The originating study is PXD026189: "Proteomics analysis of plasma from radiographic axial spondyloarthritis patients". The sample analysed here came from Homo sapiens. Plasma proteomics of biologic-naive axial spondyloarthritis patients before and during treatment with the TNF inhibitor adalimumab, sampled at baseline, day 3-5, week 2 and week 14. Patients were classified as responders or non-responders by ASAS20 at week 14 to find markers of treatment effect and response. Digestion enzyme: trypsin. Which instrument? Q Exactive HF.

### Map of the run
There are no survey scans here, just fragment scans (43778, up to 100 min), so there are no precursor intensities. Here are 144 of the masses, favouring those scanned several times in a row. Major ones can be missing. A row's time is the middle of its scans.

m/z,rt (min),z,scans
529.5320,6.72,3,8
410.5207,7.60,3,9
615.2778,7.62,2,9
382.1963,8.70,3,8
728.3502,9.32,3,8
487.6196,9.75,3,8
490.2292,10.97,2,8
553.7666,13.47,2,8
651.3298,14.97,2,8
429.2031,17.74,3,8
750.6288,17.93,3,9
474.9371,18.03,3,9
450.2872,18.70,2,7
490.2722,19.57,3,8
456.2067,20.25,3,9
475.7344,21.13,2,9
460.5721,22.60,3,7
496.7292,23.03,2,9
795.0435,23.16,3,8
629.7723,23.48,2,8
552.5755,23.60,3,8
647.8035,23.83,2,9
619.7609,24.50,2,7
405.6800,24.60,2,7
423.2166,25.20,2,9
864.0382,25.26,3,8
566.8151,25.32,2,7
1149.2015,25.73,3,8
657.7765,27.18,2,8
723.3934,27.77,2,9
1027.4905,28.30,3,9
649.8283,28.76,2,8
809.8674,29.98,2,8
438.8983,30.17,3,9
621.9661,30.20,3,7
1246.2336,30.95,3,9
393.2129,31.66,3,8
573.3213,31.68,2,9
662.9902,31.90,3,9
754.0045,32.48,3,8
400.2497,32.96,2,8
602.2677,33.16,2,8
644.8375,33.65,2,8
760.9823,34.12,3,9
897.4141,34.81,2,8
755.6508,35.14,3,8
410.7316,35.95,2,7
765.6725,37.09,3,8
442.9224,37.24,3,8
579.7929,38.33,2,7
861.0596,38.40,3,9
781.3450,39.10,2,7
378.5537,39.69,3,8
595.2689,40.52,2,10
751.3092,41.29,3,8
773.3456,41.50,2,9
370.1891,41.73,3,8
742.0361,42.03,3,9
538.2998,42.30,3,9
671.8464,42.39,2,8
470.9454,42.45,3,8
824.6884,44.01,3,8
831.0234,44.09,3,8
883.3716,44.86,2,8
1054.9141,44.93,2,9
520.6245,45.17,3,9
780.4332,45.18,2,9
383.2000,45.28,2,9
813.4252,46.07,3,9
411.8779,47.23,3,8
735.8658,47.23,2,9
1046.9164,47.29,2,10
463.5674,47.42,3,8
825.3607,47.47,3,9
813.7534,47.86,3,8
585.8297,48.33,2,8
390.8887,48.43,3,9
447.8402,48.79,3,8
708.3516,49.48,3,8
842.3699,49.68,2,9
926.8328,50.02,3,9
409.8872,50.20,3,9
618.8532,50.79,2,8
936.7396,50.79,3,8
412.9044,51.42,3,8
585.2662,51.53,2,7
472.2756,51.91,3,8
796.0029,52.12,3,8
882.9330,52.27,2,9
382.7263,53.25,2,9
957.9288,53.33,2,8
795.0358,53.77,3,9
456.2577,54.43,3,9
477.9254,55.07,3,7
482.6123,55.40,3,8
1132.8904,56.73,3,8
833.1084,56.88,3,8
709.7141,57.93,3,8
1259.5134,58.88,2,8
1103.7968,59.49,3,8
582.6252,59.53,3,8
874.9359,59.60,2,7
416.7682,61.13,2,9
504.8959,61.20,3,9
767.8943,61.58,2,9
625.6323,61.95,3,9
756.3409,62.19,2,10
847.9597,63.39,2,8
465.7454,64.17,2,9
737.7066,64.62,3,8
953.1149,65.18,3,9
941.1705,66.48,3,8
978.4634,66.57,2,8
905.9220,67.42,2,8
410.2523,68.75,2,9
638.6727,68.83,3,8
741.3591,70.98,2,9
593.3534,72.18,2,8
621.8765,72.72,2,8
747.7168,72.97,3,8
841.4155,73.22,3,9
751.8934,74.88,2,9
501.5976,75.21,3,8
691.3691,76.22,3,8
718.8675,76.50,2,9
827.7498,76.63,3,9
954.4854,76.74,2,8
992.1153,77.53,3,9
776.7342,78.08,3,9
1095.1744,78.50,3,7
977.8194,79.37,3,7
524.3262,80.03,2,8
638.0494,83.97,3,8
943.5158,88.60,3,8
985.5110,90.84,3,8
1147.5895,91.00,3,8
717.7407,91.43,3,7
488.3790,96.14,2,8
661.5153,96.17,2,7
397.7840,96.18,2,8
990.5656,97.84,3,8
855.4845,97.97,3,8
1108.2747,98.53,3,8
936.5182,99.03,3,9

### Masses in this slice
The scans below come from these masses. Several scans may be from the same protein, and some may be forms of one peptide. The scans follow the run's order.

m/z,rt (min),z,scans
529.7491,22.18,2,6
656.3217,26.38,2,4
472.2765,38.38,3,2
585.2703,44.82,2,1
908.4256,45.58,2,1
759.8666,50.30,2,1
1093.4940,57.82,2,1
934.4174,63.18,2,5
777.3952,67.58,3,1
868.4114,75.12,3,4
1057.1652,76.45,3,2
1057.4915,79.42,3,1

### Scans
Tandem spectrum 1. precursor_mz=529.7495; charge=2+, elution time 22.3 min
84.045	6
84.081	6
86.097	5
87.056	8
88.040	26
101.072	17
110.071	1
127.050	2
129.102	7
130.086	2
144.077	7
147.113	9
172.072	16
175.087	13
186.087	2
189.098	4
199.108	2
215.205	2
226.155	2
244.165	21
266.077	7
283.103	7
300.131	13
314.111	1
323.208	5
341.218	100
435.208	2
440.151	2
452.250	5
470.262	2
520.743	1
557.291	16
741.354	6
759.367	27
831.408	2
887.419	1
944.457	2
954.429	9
Best candidate: NGQW[Oxidation]SEPPK
Assignment confidence: 90%
Next best: none close
Protein: Complement factor H (CFH, P08603) (or a close relative)
Matched peaks:
m/z 341.218: y3
m/z 759.367: y6
m/z 244.165: y2
m/z 101.072: immonium Q
m/z 172.072: b2
m/z 557.291: y5
m/z 300.131: b3
m/z 147.113: y1
m/z 87.056: a1
m/z 129.102: y1-18
m/z 283.103: b3-17
m/z 144.077: a2
m/z 84.081: immonium K-17
m/z 84.045: immonium E-18
m/z 741.354: y6-18
m/z 323.208: y3-18
m/z 452.250: y4-18
m/z 186.087: internal-GQ
m/z 470.262: y4
m/z 435.208: y7-18^2
m/z 226.155: y2-18
m/z 130.086: y1-17
m/z 944.457: y8
m/z 887.419: y7
m/z 520.743: parent-18^2

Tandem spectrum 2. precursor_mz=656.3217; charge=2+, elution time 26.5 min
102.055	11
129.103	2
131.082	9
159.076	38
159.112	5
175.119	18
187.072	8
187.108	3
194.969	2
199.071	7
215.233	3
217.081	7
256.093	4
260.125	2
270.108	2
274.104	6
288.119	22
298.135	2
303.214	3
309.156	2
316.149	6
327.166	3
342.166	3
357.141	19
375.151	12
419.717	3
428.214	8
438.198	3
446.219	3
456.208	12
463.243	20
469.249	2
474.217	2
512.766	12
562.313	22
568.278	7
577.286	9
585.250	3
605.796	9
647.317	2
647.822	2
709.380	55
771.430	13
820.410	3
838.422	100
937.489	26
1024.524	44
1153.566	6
Best candidate: TGESVEFVC[Carbamidomethyl]KR
Assignment confidence: 99%
Next best: none close
Protein: Complement factor H (CFH, P08603)
Matched peaks:
m/z 838.422: y6
m/z 709.380: y5
m/z 1024.524: y8
m/z 159.076: b2
m/z 937.489: y7
m/z 288.119: b3
m/z 562.313: y4
m/z 463.243: y3
m/z 357.141: b4-18
m/z 175.119: y1
m/z 375.151: b4
m/z 512.766: y8^2
m/z 456.208: b5-18
m/z 102.055: immonium E
m/z 605.796: y10^2
m/z 131.082: a2
m/z 577.286: y9^2
m/z 187.072: internal-GE
m/z 568.278: y9-18^2
m/z 199.071: internal-ES-18
m/z 217.081: internal-ES
m/z 316.149: internal-ESV
m/z 274.104: internal-GES
m/z 1153.566: y9
m/z 159.112: internal-SV-28
m/z 256.093: internal-GES-18
m/z 446.219: y3-17
m/z 820.410: y6-18
m/z 303.214: y2
m/z 187.108: internal-SV
m/z 585.250: b6-18
m/z 419.717: y6^2
m/z 647.822: parent-18^2 13C
m/z 469.249: y7^2
m/z 270.108: b3-18
m/z 647.317: parent-18^2
m/z 474.217: b5
m/z 260.125: a3

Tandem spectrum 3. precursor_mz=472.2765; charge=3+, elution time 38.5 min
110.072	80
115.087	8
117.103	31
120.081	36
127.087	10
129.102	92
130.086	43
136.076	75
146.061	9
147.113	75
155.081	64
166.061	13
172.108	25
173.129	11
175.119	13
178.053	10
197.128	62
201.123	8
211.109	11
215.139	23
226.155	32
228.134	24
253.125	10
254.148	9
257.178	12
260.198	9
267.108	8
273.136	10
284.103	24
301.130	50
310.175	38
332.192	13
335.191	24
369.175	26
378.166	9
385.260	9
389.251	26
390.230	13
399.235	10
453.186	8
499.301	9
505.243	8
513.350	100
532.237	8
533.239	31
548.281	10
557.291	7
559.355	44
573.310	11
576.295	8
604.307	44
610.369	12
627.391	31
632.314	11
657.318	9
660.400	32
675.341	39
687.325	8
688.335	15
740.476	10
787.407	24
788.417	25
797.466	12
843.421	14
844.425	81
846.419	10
Best candidate: KGEW[Trp->Kynurenin]VALNPLRK
Assignment confidence: 80%
Next best: none close
Protein: Complement factor H (CFH, P08603), if the peptide is right
Matched peaks:
m/z 513.350: y4
m/z 129.102: y1-18
m/z 147.113: y1
m/z 604.307: b5
m/z 130.086: y1-17
m/z 675.341: b6
m/z 627.391: y5
m/z 257.178: y4^2
m/z 610.369: y5-17
m/z 253.125: b4^2
m/z 740.476: y6
m/z 505.243: b4

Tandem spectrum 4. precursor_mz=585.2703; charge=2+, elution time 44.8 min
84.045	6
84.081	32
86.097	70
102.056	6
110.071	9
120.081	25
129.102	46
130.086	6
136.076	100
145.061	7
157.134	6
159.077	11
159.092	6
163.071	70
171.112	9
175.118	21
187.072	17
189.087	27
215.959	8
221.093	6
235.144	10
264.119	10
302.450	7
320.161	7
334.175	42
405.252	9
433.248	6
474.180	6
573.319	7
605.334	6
Best candidate: LGYVTADGETSG
Assignment confidence: 99%
Next best: none close
Protein: Complement factor H (CFH, P08603)
Matched peaks:
m/z 136.076: immonium Y
m/z 163.071: y2
m/z 86.097: immonium L/I
m/z 334.175: b3
m/z 189.087: internal-TS
m/z 187.072: internal-AD
m/z 159.077: internal-AD-28
m/z 264.119: y3
m/z 171.112: b2
m/z 405.252: a4
m/z 320.161: internal-GYV
m/z 145.061: y2-18
m/z 102.056: immonium E
m/z 605.334: b6
m/z 221.093: internal-GY
m/z 84.045: immonium E-18
m/z 433.248: b4

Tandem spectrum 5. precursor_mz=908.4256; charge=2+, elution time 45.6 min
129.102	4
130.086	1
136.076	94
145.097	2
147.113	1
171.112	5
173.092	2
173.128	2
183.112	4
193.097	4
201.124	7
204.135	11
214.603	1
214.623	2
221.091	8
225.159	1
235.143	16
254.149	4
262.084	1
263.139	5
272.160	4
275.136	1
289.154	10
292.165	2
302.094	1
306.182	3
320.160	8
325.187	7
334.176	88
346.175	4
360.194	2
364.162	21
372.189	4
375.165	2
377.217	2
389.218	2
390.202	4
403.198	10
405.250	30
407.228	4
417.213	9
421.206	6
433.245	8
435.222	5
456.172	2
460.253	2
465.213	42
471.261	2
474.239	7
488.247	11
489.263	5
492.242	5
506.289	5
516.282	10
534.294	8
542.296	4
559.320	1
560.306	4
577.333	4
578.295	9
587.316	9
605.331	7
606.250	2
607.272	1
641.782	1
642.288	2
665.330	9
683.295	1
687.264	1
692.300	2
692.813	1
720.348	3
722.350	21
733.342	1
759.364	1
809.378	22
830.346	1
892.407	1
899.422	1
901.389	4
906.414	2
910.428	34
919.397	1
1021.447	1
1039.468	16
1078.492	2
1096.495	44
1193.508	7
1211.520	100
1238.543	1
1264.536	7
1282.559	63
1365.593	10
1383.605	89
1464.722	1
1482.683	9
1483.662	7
Compared with scan 4, this peptide measures about 646.31 Da heavier. Recurring here: that scan's b2, b3, b4 and b6. Moved by the same mass: that scan's y2 to 809.378 (y8 here), y3 to 910.428 (y9 here).
Best candidate: LGYVTADGETSGSITC[Carbamidomethyl]GK
Assignment confidence: 99%
Next best: none close
Protein: Complement factor H (CFH, P08603)
Matched peaks:
m/z 1211.520: y12
m/z 136.076: immonium Y
m/z 1383.605: y14
m/z 334.176: b3
m/z 1282.559: y13
m/z 1096.495: y11
m/z 465.213: y4
m/z 910.428: y9
m/z 405.250: a4
m/z 809.378: y8
m/z 364.162: y3
m/z 722.350: y7
m/z 235.143: internal-YV-28
m/z 1039.468: y10
m/z 204.135: y2
m/z 1365.593: y14-18
m/z 516.282: b5-18
m/z 1482.683: y15
m/z 587.316: b6-18
m/z 578.295: y5
m/z 665.330: y6
m/z 433.245: b4
m/z 320.160: internal-GYV
m/z 534.294: b5
m/z 221.091: internal-GY
m/z 605.331: b6
m/z 1264.536: y13-18
m/z 1193.508: y12-18
m/z 201.124: internal-VT
m/z 421.206: internal-GYVT
m/z 171.112: b2
m/z 263.139: internal-YV
m/z 435.222: internal-YVTA
m/z 272.160: internal-VTA
m/z 193.097: internal-GY-28
m/z 183.112: internal-VT-18
m/z 577.333: a6
m/z 254.149: internal-VTA-18
m/z 129.102: y1-18
m/z 306.182: a3
m/z 720.348: b7
m/z 1078.492: y11-18
m/z 173.128: internal-VT-28
m/z 145.097: internal-TA-28
m/z 173.092: internal-TA
m/z 906.414: b9
m/z 692.300: y14^2
m/z 642.288: y13^2 13C
m/z 1238.543: b13
m/z 759.364: b8-18
m/z 683.295: y14-18^2
m/z 899.422: parent-18^2
m/z 892.407: y9-18
m/z 262.084: internal-TC[Carbamidomethyl]
m/z 641.782: y13^2
m/z 147.113: y1
m/z 130.086: y1-17

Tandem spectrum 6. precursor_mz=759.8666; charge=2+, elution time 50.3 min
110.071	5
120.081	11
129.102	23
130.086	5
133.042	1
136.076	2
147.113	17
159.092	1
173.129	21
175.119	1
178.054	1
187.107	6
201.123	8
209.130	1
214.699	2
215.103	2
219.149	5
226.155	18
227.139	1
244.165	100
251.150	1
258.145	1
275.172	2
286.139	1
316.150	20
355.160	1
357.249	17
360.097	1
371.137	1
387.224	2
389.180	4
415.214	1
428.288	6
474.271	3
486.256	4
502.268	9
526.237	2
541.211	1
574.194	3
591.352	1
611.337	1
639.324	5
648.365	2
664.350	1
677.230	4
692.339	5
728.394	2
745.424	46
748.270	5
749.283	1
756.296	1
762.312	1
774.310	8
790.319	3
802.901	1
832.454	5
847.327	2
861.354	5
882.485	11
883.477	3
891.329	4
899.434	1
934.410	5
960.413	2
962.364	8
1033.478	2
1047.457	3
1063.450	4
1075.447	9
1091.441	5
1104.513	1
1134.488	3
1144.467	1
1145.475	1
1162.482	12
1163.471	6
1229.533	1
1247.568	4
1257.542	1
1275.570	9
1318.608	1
Best candidate: SIDVAC[Trioxidation]HPGYALPK
Assignment confidence: 90%
Next best: none close
Protein: Complement factor H (CFH, P08603)
Matched peaks:
m/z 244.165: y2
m/z 745.424: y7
m/z 129.102: y1-18
m/z 173.129: a2
m/z 316.150: b3
m/z 226.155: y2-18
m/z 357.249: y3
m/z 147.113: y1
m/z 1162.482: b11
m/z 882.485: y8
m/z 1275.570: b12
m/z 502.268: internal-PGYAL
m/z 774.310: b7
m/z 201.123: b2
m/z 428.288: y4
m/z 187.107: internal-DV-28
m/z 110.071: immonium H
m/z 130.086: y1-17
m/z 1091.441: b10
m/z 486.256: b5
m/z 1063.450: a10
m/z 1247.568: a12
m/z 389.180: internal-PGYA
m/z 1134.488: a11
m/z 387.224: a4
m/z 215.103: internal-DV
m/z 648.365: y6
m/z 136.076: immonium Y
m/z 1033.478: y9
m/z 728.394: y7-17
m/z 1104.513: y10
m/z 227.139: y2-17
m/z 415.214: b4
m/z 1145.475: b11-18 13C
m/z 756.296: b7-18
m/z 591.352: y5
m/z 1318.608: y12
m/z 360.097: internal-AC[Trioxidation]H
m/z 286.139: internal-DVA
m/z 1144.467: b11-18

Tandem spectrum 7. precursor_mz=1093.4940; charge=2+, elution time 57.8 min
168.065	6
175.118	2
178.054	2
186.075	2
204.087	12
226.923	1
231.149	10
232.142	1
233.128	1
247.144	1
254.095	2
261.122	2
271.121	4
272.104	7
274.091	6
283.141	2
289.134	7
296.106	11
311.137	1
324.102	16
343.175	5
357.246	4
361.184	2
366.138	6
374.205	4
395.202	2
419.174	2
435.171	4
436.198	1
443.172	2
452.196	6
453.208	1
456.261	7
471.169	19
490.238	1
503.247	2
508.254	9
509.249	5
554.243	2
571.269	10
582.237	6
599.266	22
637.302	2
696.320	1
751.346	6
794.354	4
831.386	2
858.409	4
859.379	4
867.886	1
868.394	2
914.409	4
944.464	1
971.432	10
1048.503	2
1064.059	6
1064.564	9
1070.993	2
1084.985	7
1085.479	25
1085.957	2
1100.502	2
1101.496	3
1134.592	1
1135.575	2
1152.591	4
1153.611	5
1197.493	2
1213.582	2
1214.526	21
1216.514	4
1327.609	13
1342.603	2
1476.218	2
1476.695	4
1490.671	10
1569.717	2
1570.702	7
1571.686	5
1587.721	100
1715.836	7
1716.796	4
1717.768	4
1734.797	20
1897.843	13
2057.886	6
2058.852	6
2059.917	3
Best candidate: KC[Carbamidomethyl]YFPYLENGYNQNYGR
Assignment confidence: 99%
Next best: none close
Protein: Complement factor H (CFH, P08603) (or a close relative)
Matched peaks:
m/z 1587.721: y13
m/z 1085.479: y9
m/z 599.266: b4
m/z 1214.526: y10
m/z 1734.797: y14
m/z 471.169: internal-C[Carbamidomethyl]YF
m/z 324.102: internal-C[Carbamidomethyl]Y
m/z 1897.843: y15
m/z 1327.609: y11
m/z 296.106: internal-C[Carbamidomethyl]Y-28
m/z 1490.671: y12
m/z 971.432: y8
m/z 571.269: a4
m/z 1084.985: parent-17^2
m/z 1570.702: y13-17
m/z 289.134: b2
m/z 272.104: b2-17
m/z 751.346: y6
m/z 582.237: b4-17
m/z 2057.886: y16
m/z 452.196: b3
m/z 509.249: y4
m/z 794.354: y13^2
m/z 1716.796: y14-18
m/z 374.205: internal-PYL
m/z 435.171: b3-17
m/z 859.379: b6
m/z 914.409: y7
m/z 271.121: b2-18
m/z 1717.768: y14-17
m/z 1101.496: b8
m/z 1197.493: y10-17
m/z 175.118: y1
m/z 261.122: internal-PY
m/z 868.394: y14^2 13C
m/z 831.386: a6
m/z 1569.717: y13-18
m/z 637.302: y5
m/z 395.202: y3
m/z 503.247: internal-PYLE
m/z 233.128: internal-PY-28
m/z 232.142: y2
m/z 311.137: internal-YF
m/z 867.886: y14^2
m/z 696.320: b5

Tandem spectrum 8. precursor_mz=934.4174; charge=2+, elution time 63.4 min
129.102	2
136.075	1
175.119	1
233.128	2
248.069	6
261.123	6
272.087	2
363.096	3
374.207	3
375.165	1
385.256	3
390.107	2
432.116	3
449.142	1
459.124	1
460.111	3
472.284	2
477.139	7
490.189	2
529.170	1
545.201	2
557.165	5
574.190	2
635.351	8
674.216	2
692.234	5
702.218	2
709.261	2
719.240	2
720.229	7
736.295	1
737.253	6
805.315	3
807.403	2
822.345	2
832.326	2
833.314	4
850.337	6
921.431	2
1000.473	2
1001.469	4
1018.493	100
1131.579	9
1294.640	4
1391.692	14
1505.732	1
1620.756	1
Best candidate: SC[Carbamidomethyl]DNPYIPNGDYSPLR
Assignment confidence: 99%
Next best: none close
Protein: Complement factor H (CFH, P08603)
Matched peaks:
m/z 1018.493: y9
m/z 1391.692: y12
m/z 1131.579: y10
m/z 635.351: y5
m/z 477.139: b4
m/z 720.229: b6-17
m/z 850.337: b7
m/z 248.069: b2
m/z 261.123: internal-PY
m/z 737.253: b6
m/z 557.165: b5-17
m/z 1001.469: y9-17
m/z 1294.640: y11
m/z 833.314: b7-17
m/z 363.096: b3
m/z 385.256: y3
m/z 460.111: b4-17
m/z 374.207: internal-PYI
m/z 233.128: internal-PY-28
m/z 822.345: a7
m/z 574.190: b5
m/z 719.240: b6-18
m/z 709.261: a6
m/z 490.189: internal-DNPY
m/z 832.326: b7-18
m/z 390.107: internal-C[Carbamidomethyl]DN
m/z 921.431: y8
m/z 1000.473: y9-18
m/z 807.403: y7
m/z 472.284: y4
m/z 1620.756: y14
m/z 449.142: a4
m/z 375.165: internal-NPY
m/z 136.075: immonium Y
m/z 459.124: b4-18
m/z 1505.732: y13
m/z 175.119: y1

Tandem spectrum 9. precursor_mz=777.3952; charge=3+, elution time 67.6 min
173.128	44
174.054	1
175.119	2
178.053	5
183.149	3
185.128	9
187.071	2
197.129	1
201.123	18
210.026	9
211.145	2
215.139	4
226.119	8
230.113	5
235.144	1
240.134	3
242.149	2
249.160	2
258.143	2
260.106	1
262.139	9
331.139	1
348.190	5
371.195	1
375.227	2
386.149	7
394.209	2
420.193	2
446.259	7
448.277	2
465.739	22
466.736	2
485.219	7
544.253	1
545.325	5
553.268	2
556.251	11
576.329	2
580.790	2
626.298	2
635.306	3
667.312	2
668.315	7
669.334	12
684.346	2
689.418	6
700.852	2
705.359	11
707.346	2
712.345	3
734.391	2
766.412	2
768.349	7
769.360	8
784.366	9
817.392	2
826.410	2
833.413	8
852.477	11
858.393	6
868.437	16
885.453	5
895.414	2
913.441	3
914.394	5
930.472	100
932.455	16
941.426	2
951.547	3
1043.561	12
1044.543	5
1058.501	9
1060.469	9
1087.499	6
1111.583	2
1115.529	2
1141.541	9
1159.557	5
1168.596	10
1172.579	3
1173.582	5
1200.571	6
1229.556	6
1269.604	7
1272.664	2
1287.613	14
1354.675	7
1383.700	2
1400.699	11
Best candidate: SITC[Carbamidomethyl]IHGVW[Trp->Kynurenin]TQLPQC[Carbamidomethyl]VAIDK
Assignment confidence: 90%
Next best: none close
Protein: Complement factor H (CFH, P08603)
Matched peaks:
m/z 930.472: y8
m/z 173.128: a2
m/z 465.739: y8^2
m/z 201.123: b2
m/z 868.437: b8
m/z 1287.613: b11
m/z 1043.561: y9
m/z 669.334: internal-PQC[Carbamidomethyl]VAI
m/z 705.359: y6
m/z 556.251: internal-PQC[Carbamidomethyl]VA
m/z 1400.699: b12
m/z 262.139: y2
m/z 185.128: internal-AI
m/z 1058.501: b9
m/z 1141.541: b10-18
m/z 769.360: b7
m/z 226.119: internal-PQ
m/z 833.413: y7
m/z 386.149: internal-PQC[Carbamidomethyl]
m/z 1269.604: b11-18
m/z 485.219: internal-PQC[Carbamidomethyl]V
m/z 446.259: y4
m/z 230.113: internal-TQ
m/z 1159.557: b10
m/z 545.325: y5
m/z 215.139: internal-IT
m/z 913.441: y8-17
m/z 712.345: b6
m/z 635.306: b11-18^2
m/z 183.149: internal-LP-28
m/z 1272.664: y11
m/z 700.852: b12^2
m/z 211.145: internal-LP
m/z 684.346: a6
m/z 242.149: internal-QL
m/z 375.227: y3
m/z 197.129: internal-IT-18
m/z 260.106: internal-C[Carbamidomethyl]V

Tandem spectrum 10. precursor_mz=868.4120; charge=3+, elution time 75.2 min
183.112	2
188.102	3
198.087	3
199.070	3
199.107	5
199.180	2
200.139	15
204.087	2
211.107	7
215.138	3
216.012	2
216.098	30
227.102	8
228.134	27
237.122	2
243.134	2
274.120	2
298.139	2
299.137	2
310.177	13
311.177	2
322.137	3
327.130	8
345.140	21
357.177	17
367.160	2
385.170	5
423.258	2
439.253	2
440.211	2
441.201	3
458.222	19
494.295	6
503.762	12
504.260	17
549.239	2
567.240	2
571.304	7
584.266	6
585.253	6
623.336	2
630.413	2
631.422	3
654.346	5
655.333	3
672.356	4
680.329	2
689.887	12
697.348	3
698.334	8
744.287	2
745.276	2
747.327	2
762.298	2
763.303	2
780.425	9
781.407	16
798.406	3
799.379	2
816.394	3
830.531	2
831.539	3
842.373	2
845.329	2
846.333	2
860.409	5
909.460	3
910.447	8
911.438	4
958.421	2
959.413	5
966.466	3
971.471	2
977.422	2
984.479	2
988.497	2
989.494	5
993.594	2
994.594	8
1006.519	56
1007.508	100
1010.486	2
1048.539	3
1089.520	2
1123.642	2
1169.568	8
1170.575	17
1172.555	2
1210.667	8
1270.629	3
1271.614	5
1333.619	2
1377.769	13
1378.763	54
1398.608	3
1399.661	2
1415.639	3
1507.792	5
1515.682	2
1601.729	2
Best candidate: NTEILTGSWSDQTYPEGTQ[Deamidated]AIYK
Assignment confidence: 98%
Next best: none close
Protein: Complement factor H (CFH, P08603)
Matched peaks:
m/z 1007.508: y9
m/z 216.098: b2
m/z 345.140: b3
m/z 458.222: b4
m/z 504.260: y9^2
m/z 1170.575: y10
m/z 781.407: y7
m/z 310.177: y2
m/z 910.447: y8
m/z 327.130: b3-18
m/z 227.102: internal-PE
m/z 571.304: b5
m/z 494.295: y4
m/z 585.253: internal-PEGTQ[Deamidated]A
m/z 989.494: y9-18
m/z 1271.614: y11
m/z 199.107: internal-PE-28
m/z 385.170: internal-PEGT
m/z 654.346: b6-18
m/z 672.356: b6
m/z 188.102: a2
m/z 199.070: b2-17
m/z 816.394: b8
m/z 1415.639: b13-18
m/z 798.406: b8-18
m/z 441.201: b4-17
m/z 655.333: b6-17
m/z 215.138: internal-LT
m/z 198.087: b2-18
m/z 423.258: y3
m/z 440.211: b4-18
m/z 623.336: y5
m/z 984.479: b9-18
m/z 243.134: internal-EI
m/z 1089.520: b10
m/z 799.379: b8-17
m/z 1399.661: y12
m/z 1601.729: y14
m/z 274.120: internal-SW

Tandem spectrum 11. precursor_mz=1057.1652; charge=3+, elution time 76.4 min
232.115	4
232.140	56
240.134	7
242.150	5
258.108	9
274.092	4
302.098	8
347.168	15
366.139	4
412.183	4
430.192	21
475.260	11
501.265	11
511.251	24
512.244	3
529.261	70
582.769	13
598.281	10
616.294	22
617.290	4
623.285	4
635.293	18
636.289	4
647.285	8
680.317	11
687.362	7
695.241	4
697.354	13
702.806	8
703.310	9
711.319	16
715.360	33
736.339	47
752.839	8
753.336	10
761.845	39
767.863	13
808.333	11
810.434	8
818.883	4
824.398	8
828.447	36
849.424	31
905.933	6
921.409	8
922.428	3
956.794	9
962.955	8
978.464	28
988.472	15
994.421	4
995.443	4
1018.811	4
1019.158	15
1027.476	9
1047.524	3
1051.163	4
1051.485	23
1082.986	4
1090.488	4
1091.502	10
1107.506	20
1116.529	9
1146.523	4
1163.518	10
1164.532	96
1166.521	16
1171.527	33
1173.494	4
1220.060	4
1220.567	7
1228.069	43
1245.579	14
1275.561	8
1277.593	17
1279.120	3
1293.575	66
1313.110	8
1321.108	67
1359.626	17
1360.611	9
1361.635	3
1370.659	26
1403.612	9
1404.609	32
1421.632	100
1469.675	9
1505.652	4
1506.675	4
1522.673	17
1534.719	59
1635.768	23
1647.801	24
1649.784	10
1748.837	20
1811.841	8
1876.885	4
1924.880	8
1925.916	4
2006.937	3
Best candidate: DGEKVSVLC[Carbamidomethyl]QENYLIQEGEEITC[Carbamidomethyl]KDGR
Assignment confidence: 99%
Next best: none close
Protein: Complement factor H (CFH, P08603)
Matched peaks:
m/z 1421.632: y12
m/z 1164.532: y10
m/z 529.261: b5
m/z 1321.108: y22^2
m/z 1293.575: y11
m/z 1534.719: y13
m/z 232.140: y2
m/z 736.339: y6
m/z 1228.069: y20^2
m/z 761.845: b13^2
m/z 828.447: b8
m/z 1171.527: y19^2
m/z 715.360: b7
m/z 1404.609: y12-17
m/z 849.424: y7
m/z 978.464: y8
m/z 1370.659: y23^2
m/z 1647.801: y14
m/z 511.251: b5-18
m/z 1635.768: b14
m/z 1051.485: parent-17^3
m/z 616.294: b6
m/z 430.192: b4
m/z 1748.837: b15
m/z 1107.506: y9
m/z 635.293: y5
m/z 1277.593: y21^2
m/z 1359.626: b12
m/z 1522.673: b13
m/z 711.319: y12^2
m/z 347.168: y3
m/z 988.472: b9
m/z 1245.579: b11
m/z 767.863: y13^2
m/z 697.354: b7-18
m/z 582.769: y10^2
m/z 680.317: b12^2
m/z 475.260: y4
m/z 501.265: a5
m/z 1091.502: y18^2
m/z 598.281: b6-18
m/z 753.336: b13-17^2
m/z 1027.476: y17^2
m/z 703.310: y12-17^2 13C
m/z 258.108: internal-QE
m/z 1469.675: b25^2
m/z 1403.612: y12-18
m/z 1116.529: b10
m/z 956.794: y24^3
m/z 1275.561: y11-18
m/z 302.098: b3
m/z 647.285: y11^2
m/z 824.398: y14^2
m/z 1924.880: y16
m/z 962.955: y16^2
m/z 810.434: b8-18
m/z 702.806: y12-17^2
m/z 752.839: b13-18^2
m/z 687.362: a7
m/z 905.933: y15^2
m/z 242.150: internal-IQ
m/z 1505.652: b13-17
m/z 412.183: b4-18
m/z 1146.523: y10-18
m/z 1082.986: y18-17^2
m/z 1051.163: parent-18^3
m/z 1090.488: y9-17
m/z 1876.885: b16
m/z 623.285: b11^2
m/z 617.290: y5-18
m/z 1361.635: y23-18^2

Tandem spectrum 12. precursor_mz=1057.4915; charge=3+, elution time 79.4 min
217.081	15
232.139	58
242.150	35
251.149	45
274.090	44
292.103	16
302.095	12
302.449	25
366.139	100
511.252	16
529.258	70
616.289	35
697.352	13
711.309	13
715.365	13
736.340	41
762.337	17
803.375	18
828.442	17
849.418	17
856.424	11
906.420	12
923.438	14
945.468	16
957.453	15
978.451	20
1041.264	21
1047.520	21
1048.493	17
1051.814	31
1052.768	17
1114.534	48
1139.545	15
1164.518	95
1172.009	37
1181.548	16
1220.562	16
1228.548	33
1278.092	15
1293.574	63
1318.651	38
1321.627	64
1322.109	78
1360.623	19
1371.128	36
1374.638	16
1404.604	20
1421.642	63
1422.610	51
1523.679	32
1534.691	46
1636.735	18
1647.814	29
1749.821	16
Compared with scan 11, the neutral mass is about 0.98 Da heavier. Recurring here: that scan's y7, y8, y10, y11, y12, y12^2, y13 and y14. Moved by the same mass, divided by the ion's charge: scan 11's b12 to 1360.623, b13 to 1523.679, b13^2 to 762.337, b14 to 1636.735, b15 to 1749.821.
Best candidate: DGEKVSVLC[Carbamidomethyl]Q[Deamidated]ENYLIQEGEEITC[Carbamidomethyl]KDGR
Assignment confidence: 65%
Next best: DGEKVSVLC[Carbamidomethyl]QEN[Deamidated]YLIQEGEEITC[Carbamidomethyl]KDGR (25%)
Protein: Complement factor H (CFH, P08603)
Matched peaks (top candidate):
m/z 1164.518: y10
m/z 529.258: b5
m/z 1321.627: y22^2
m/z 1421.642: y12
m/z 1293.574: y11
m/z 232.139: y2
m/z 1534.691: y13
m/z 736.340: y6
m/z 1172.009: y19^2
m/z 1371.128: y23^2
m/z 242.150: internal-IQ
m/z 616.289: b6
m/z 1228.548: y20^2
m/z 1523.679: b13
m/z 1051.814: parent-17^3
m/z 1647.814: y14
m/z 978.451: y8
m/z 1404.604: y12-17
m/z 1360.623: b12
m/z 1636.735: b14
m/z 762.337: b13^2
m/z 849.418: y7
m/z 828.442: b8
m/z 511.252: b5-18
m/z 1749.821: b15
m/z 1278.092: y21^2
m/z 715.365: b7
m/z 711.309: y12^2
m/z 697.352: b7-18
m/z 302.095: b3

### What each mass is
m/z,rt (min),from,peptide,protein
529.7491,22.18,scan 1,NGQW[Oxidation]SEPPK,CFH (or a close relative)
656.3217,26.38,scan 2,TGESVEFVC[Carbamidomethyl]KR,CFH
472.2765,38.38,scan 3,KGEW[Trp->Kynurenin]VALNPLRK (uncertain),"CFH, if the peptide is right"
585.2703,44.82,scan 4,LGYVTADGETSG,CFH
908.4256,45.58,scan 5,LGYVTADGETSGSITC[Carbamidomethyl]GK,CFH
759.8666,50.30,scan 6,SIDVAC[Trioxidation]HPGYALPK,CFH
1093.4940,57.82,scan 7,KC[Carbamidomethyl]YFPYLENGYNQNYGR,CFH (or a close relative)
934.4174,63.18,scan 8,SC[Carbamidomethyl]DNPYIPNGDYSPLR,CFH
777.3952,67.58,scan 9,SITC[Carbamidomethyl]IHGVW[Trp->Kynurenin]TQLPQC[Carbamidomethyl]VAIDK,CFH
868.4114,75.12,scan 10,NTEILTGSWSDQTYPEGTQ[Deamidated]AIYK,CFH
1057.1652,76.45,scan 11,DGEKVSVLC[Carbamidomethyl]QENYLIQEGEEITC[Carbamidomethyl]KDGR,CFH
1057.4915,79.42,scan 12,DGEKVSVLC[Carbamidomethyl]Q[Deamidated]ENYLIQEGEEITC[Carbamidomethyl]KDGR (site uncertain),CFH

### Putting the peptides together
- Scans 1, 2, 4, 5, 6, 7, 8, 9, 10, 11 and 12: 10 peptides of Complement factor H (CFH, P08603). These scans cover residues 29-51, 266-281, 388-404, 411-424, 479-496, 730-749, 831-857, 1154-1162 and 1193-1203 of its 1231 residues. 2 of the peptides could also come from a close relative. Scan 3 may belong here too.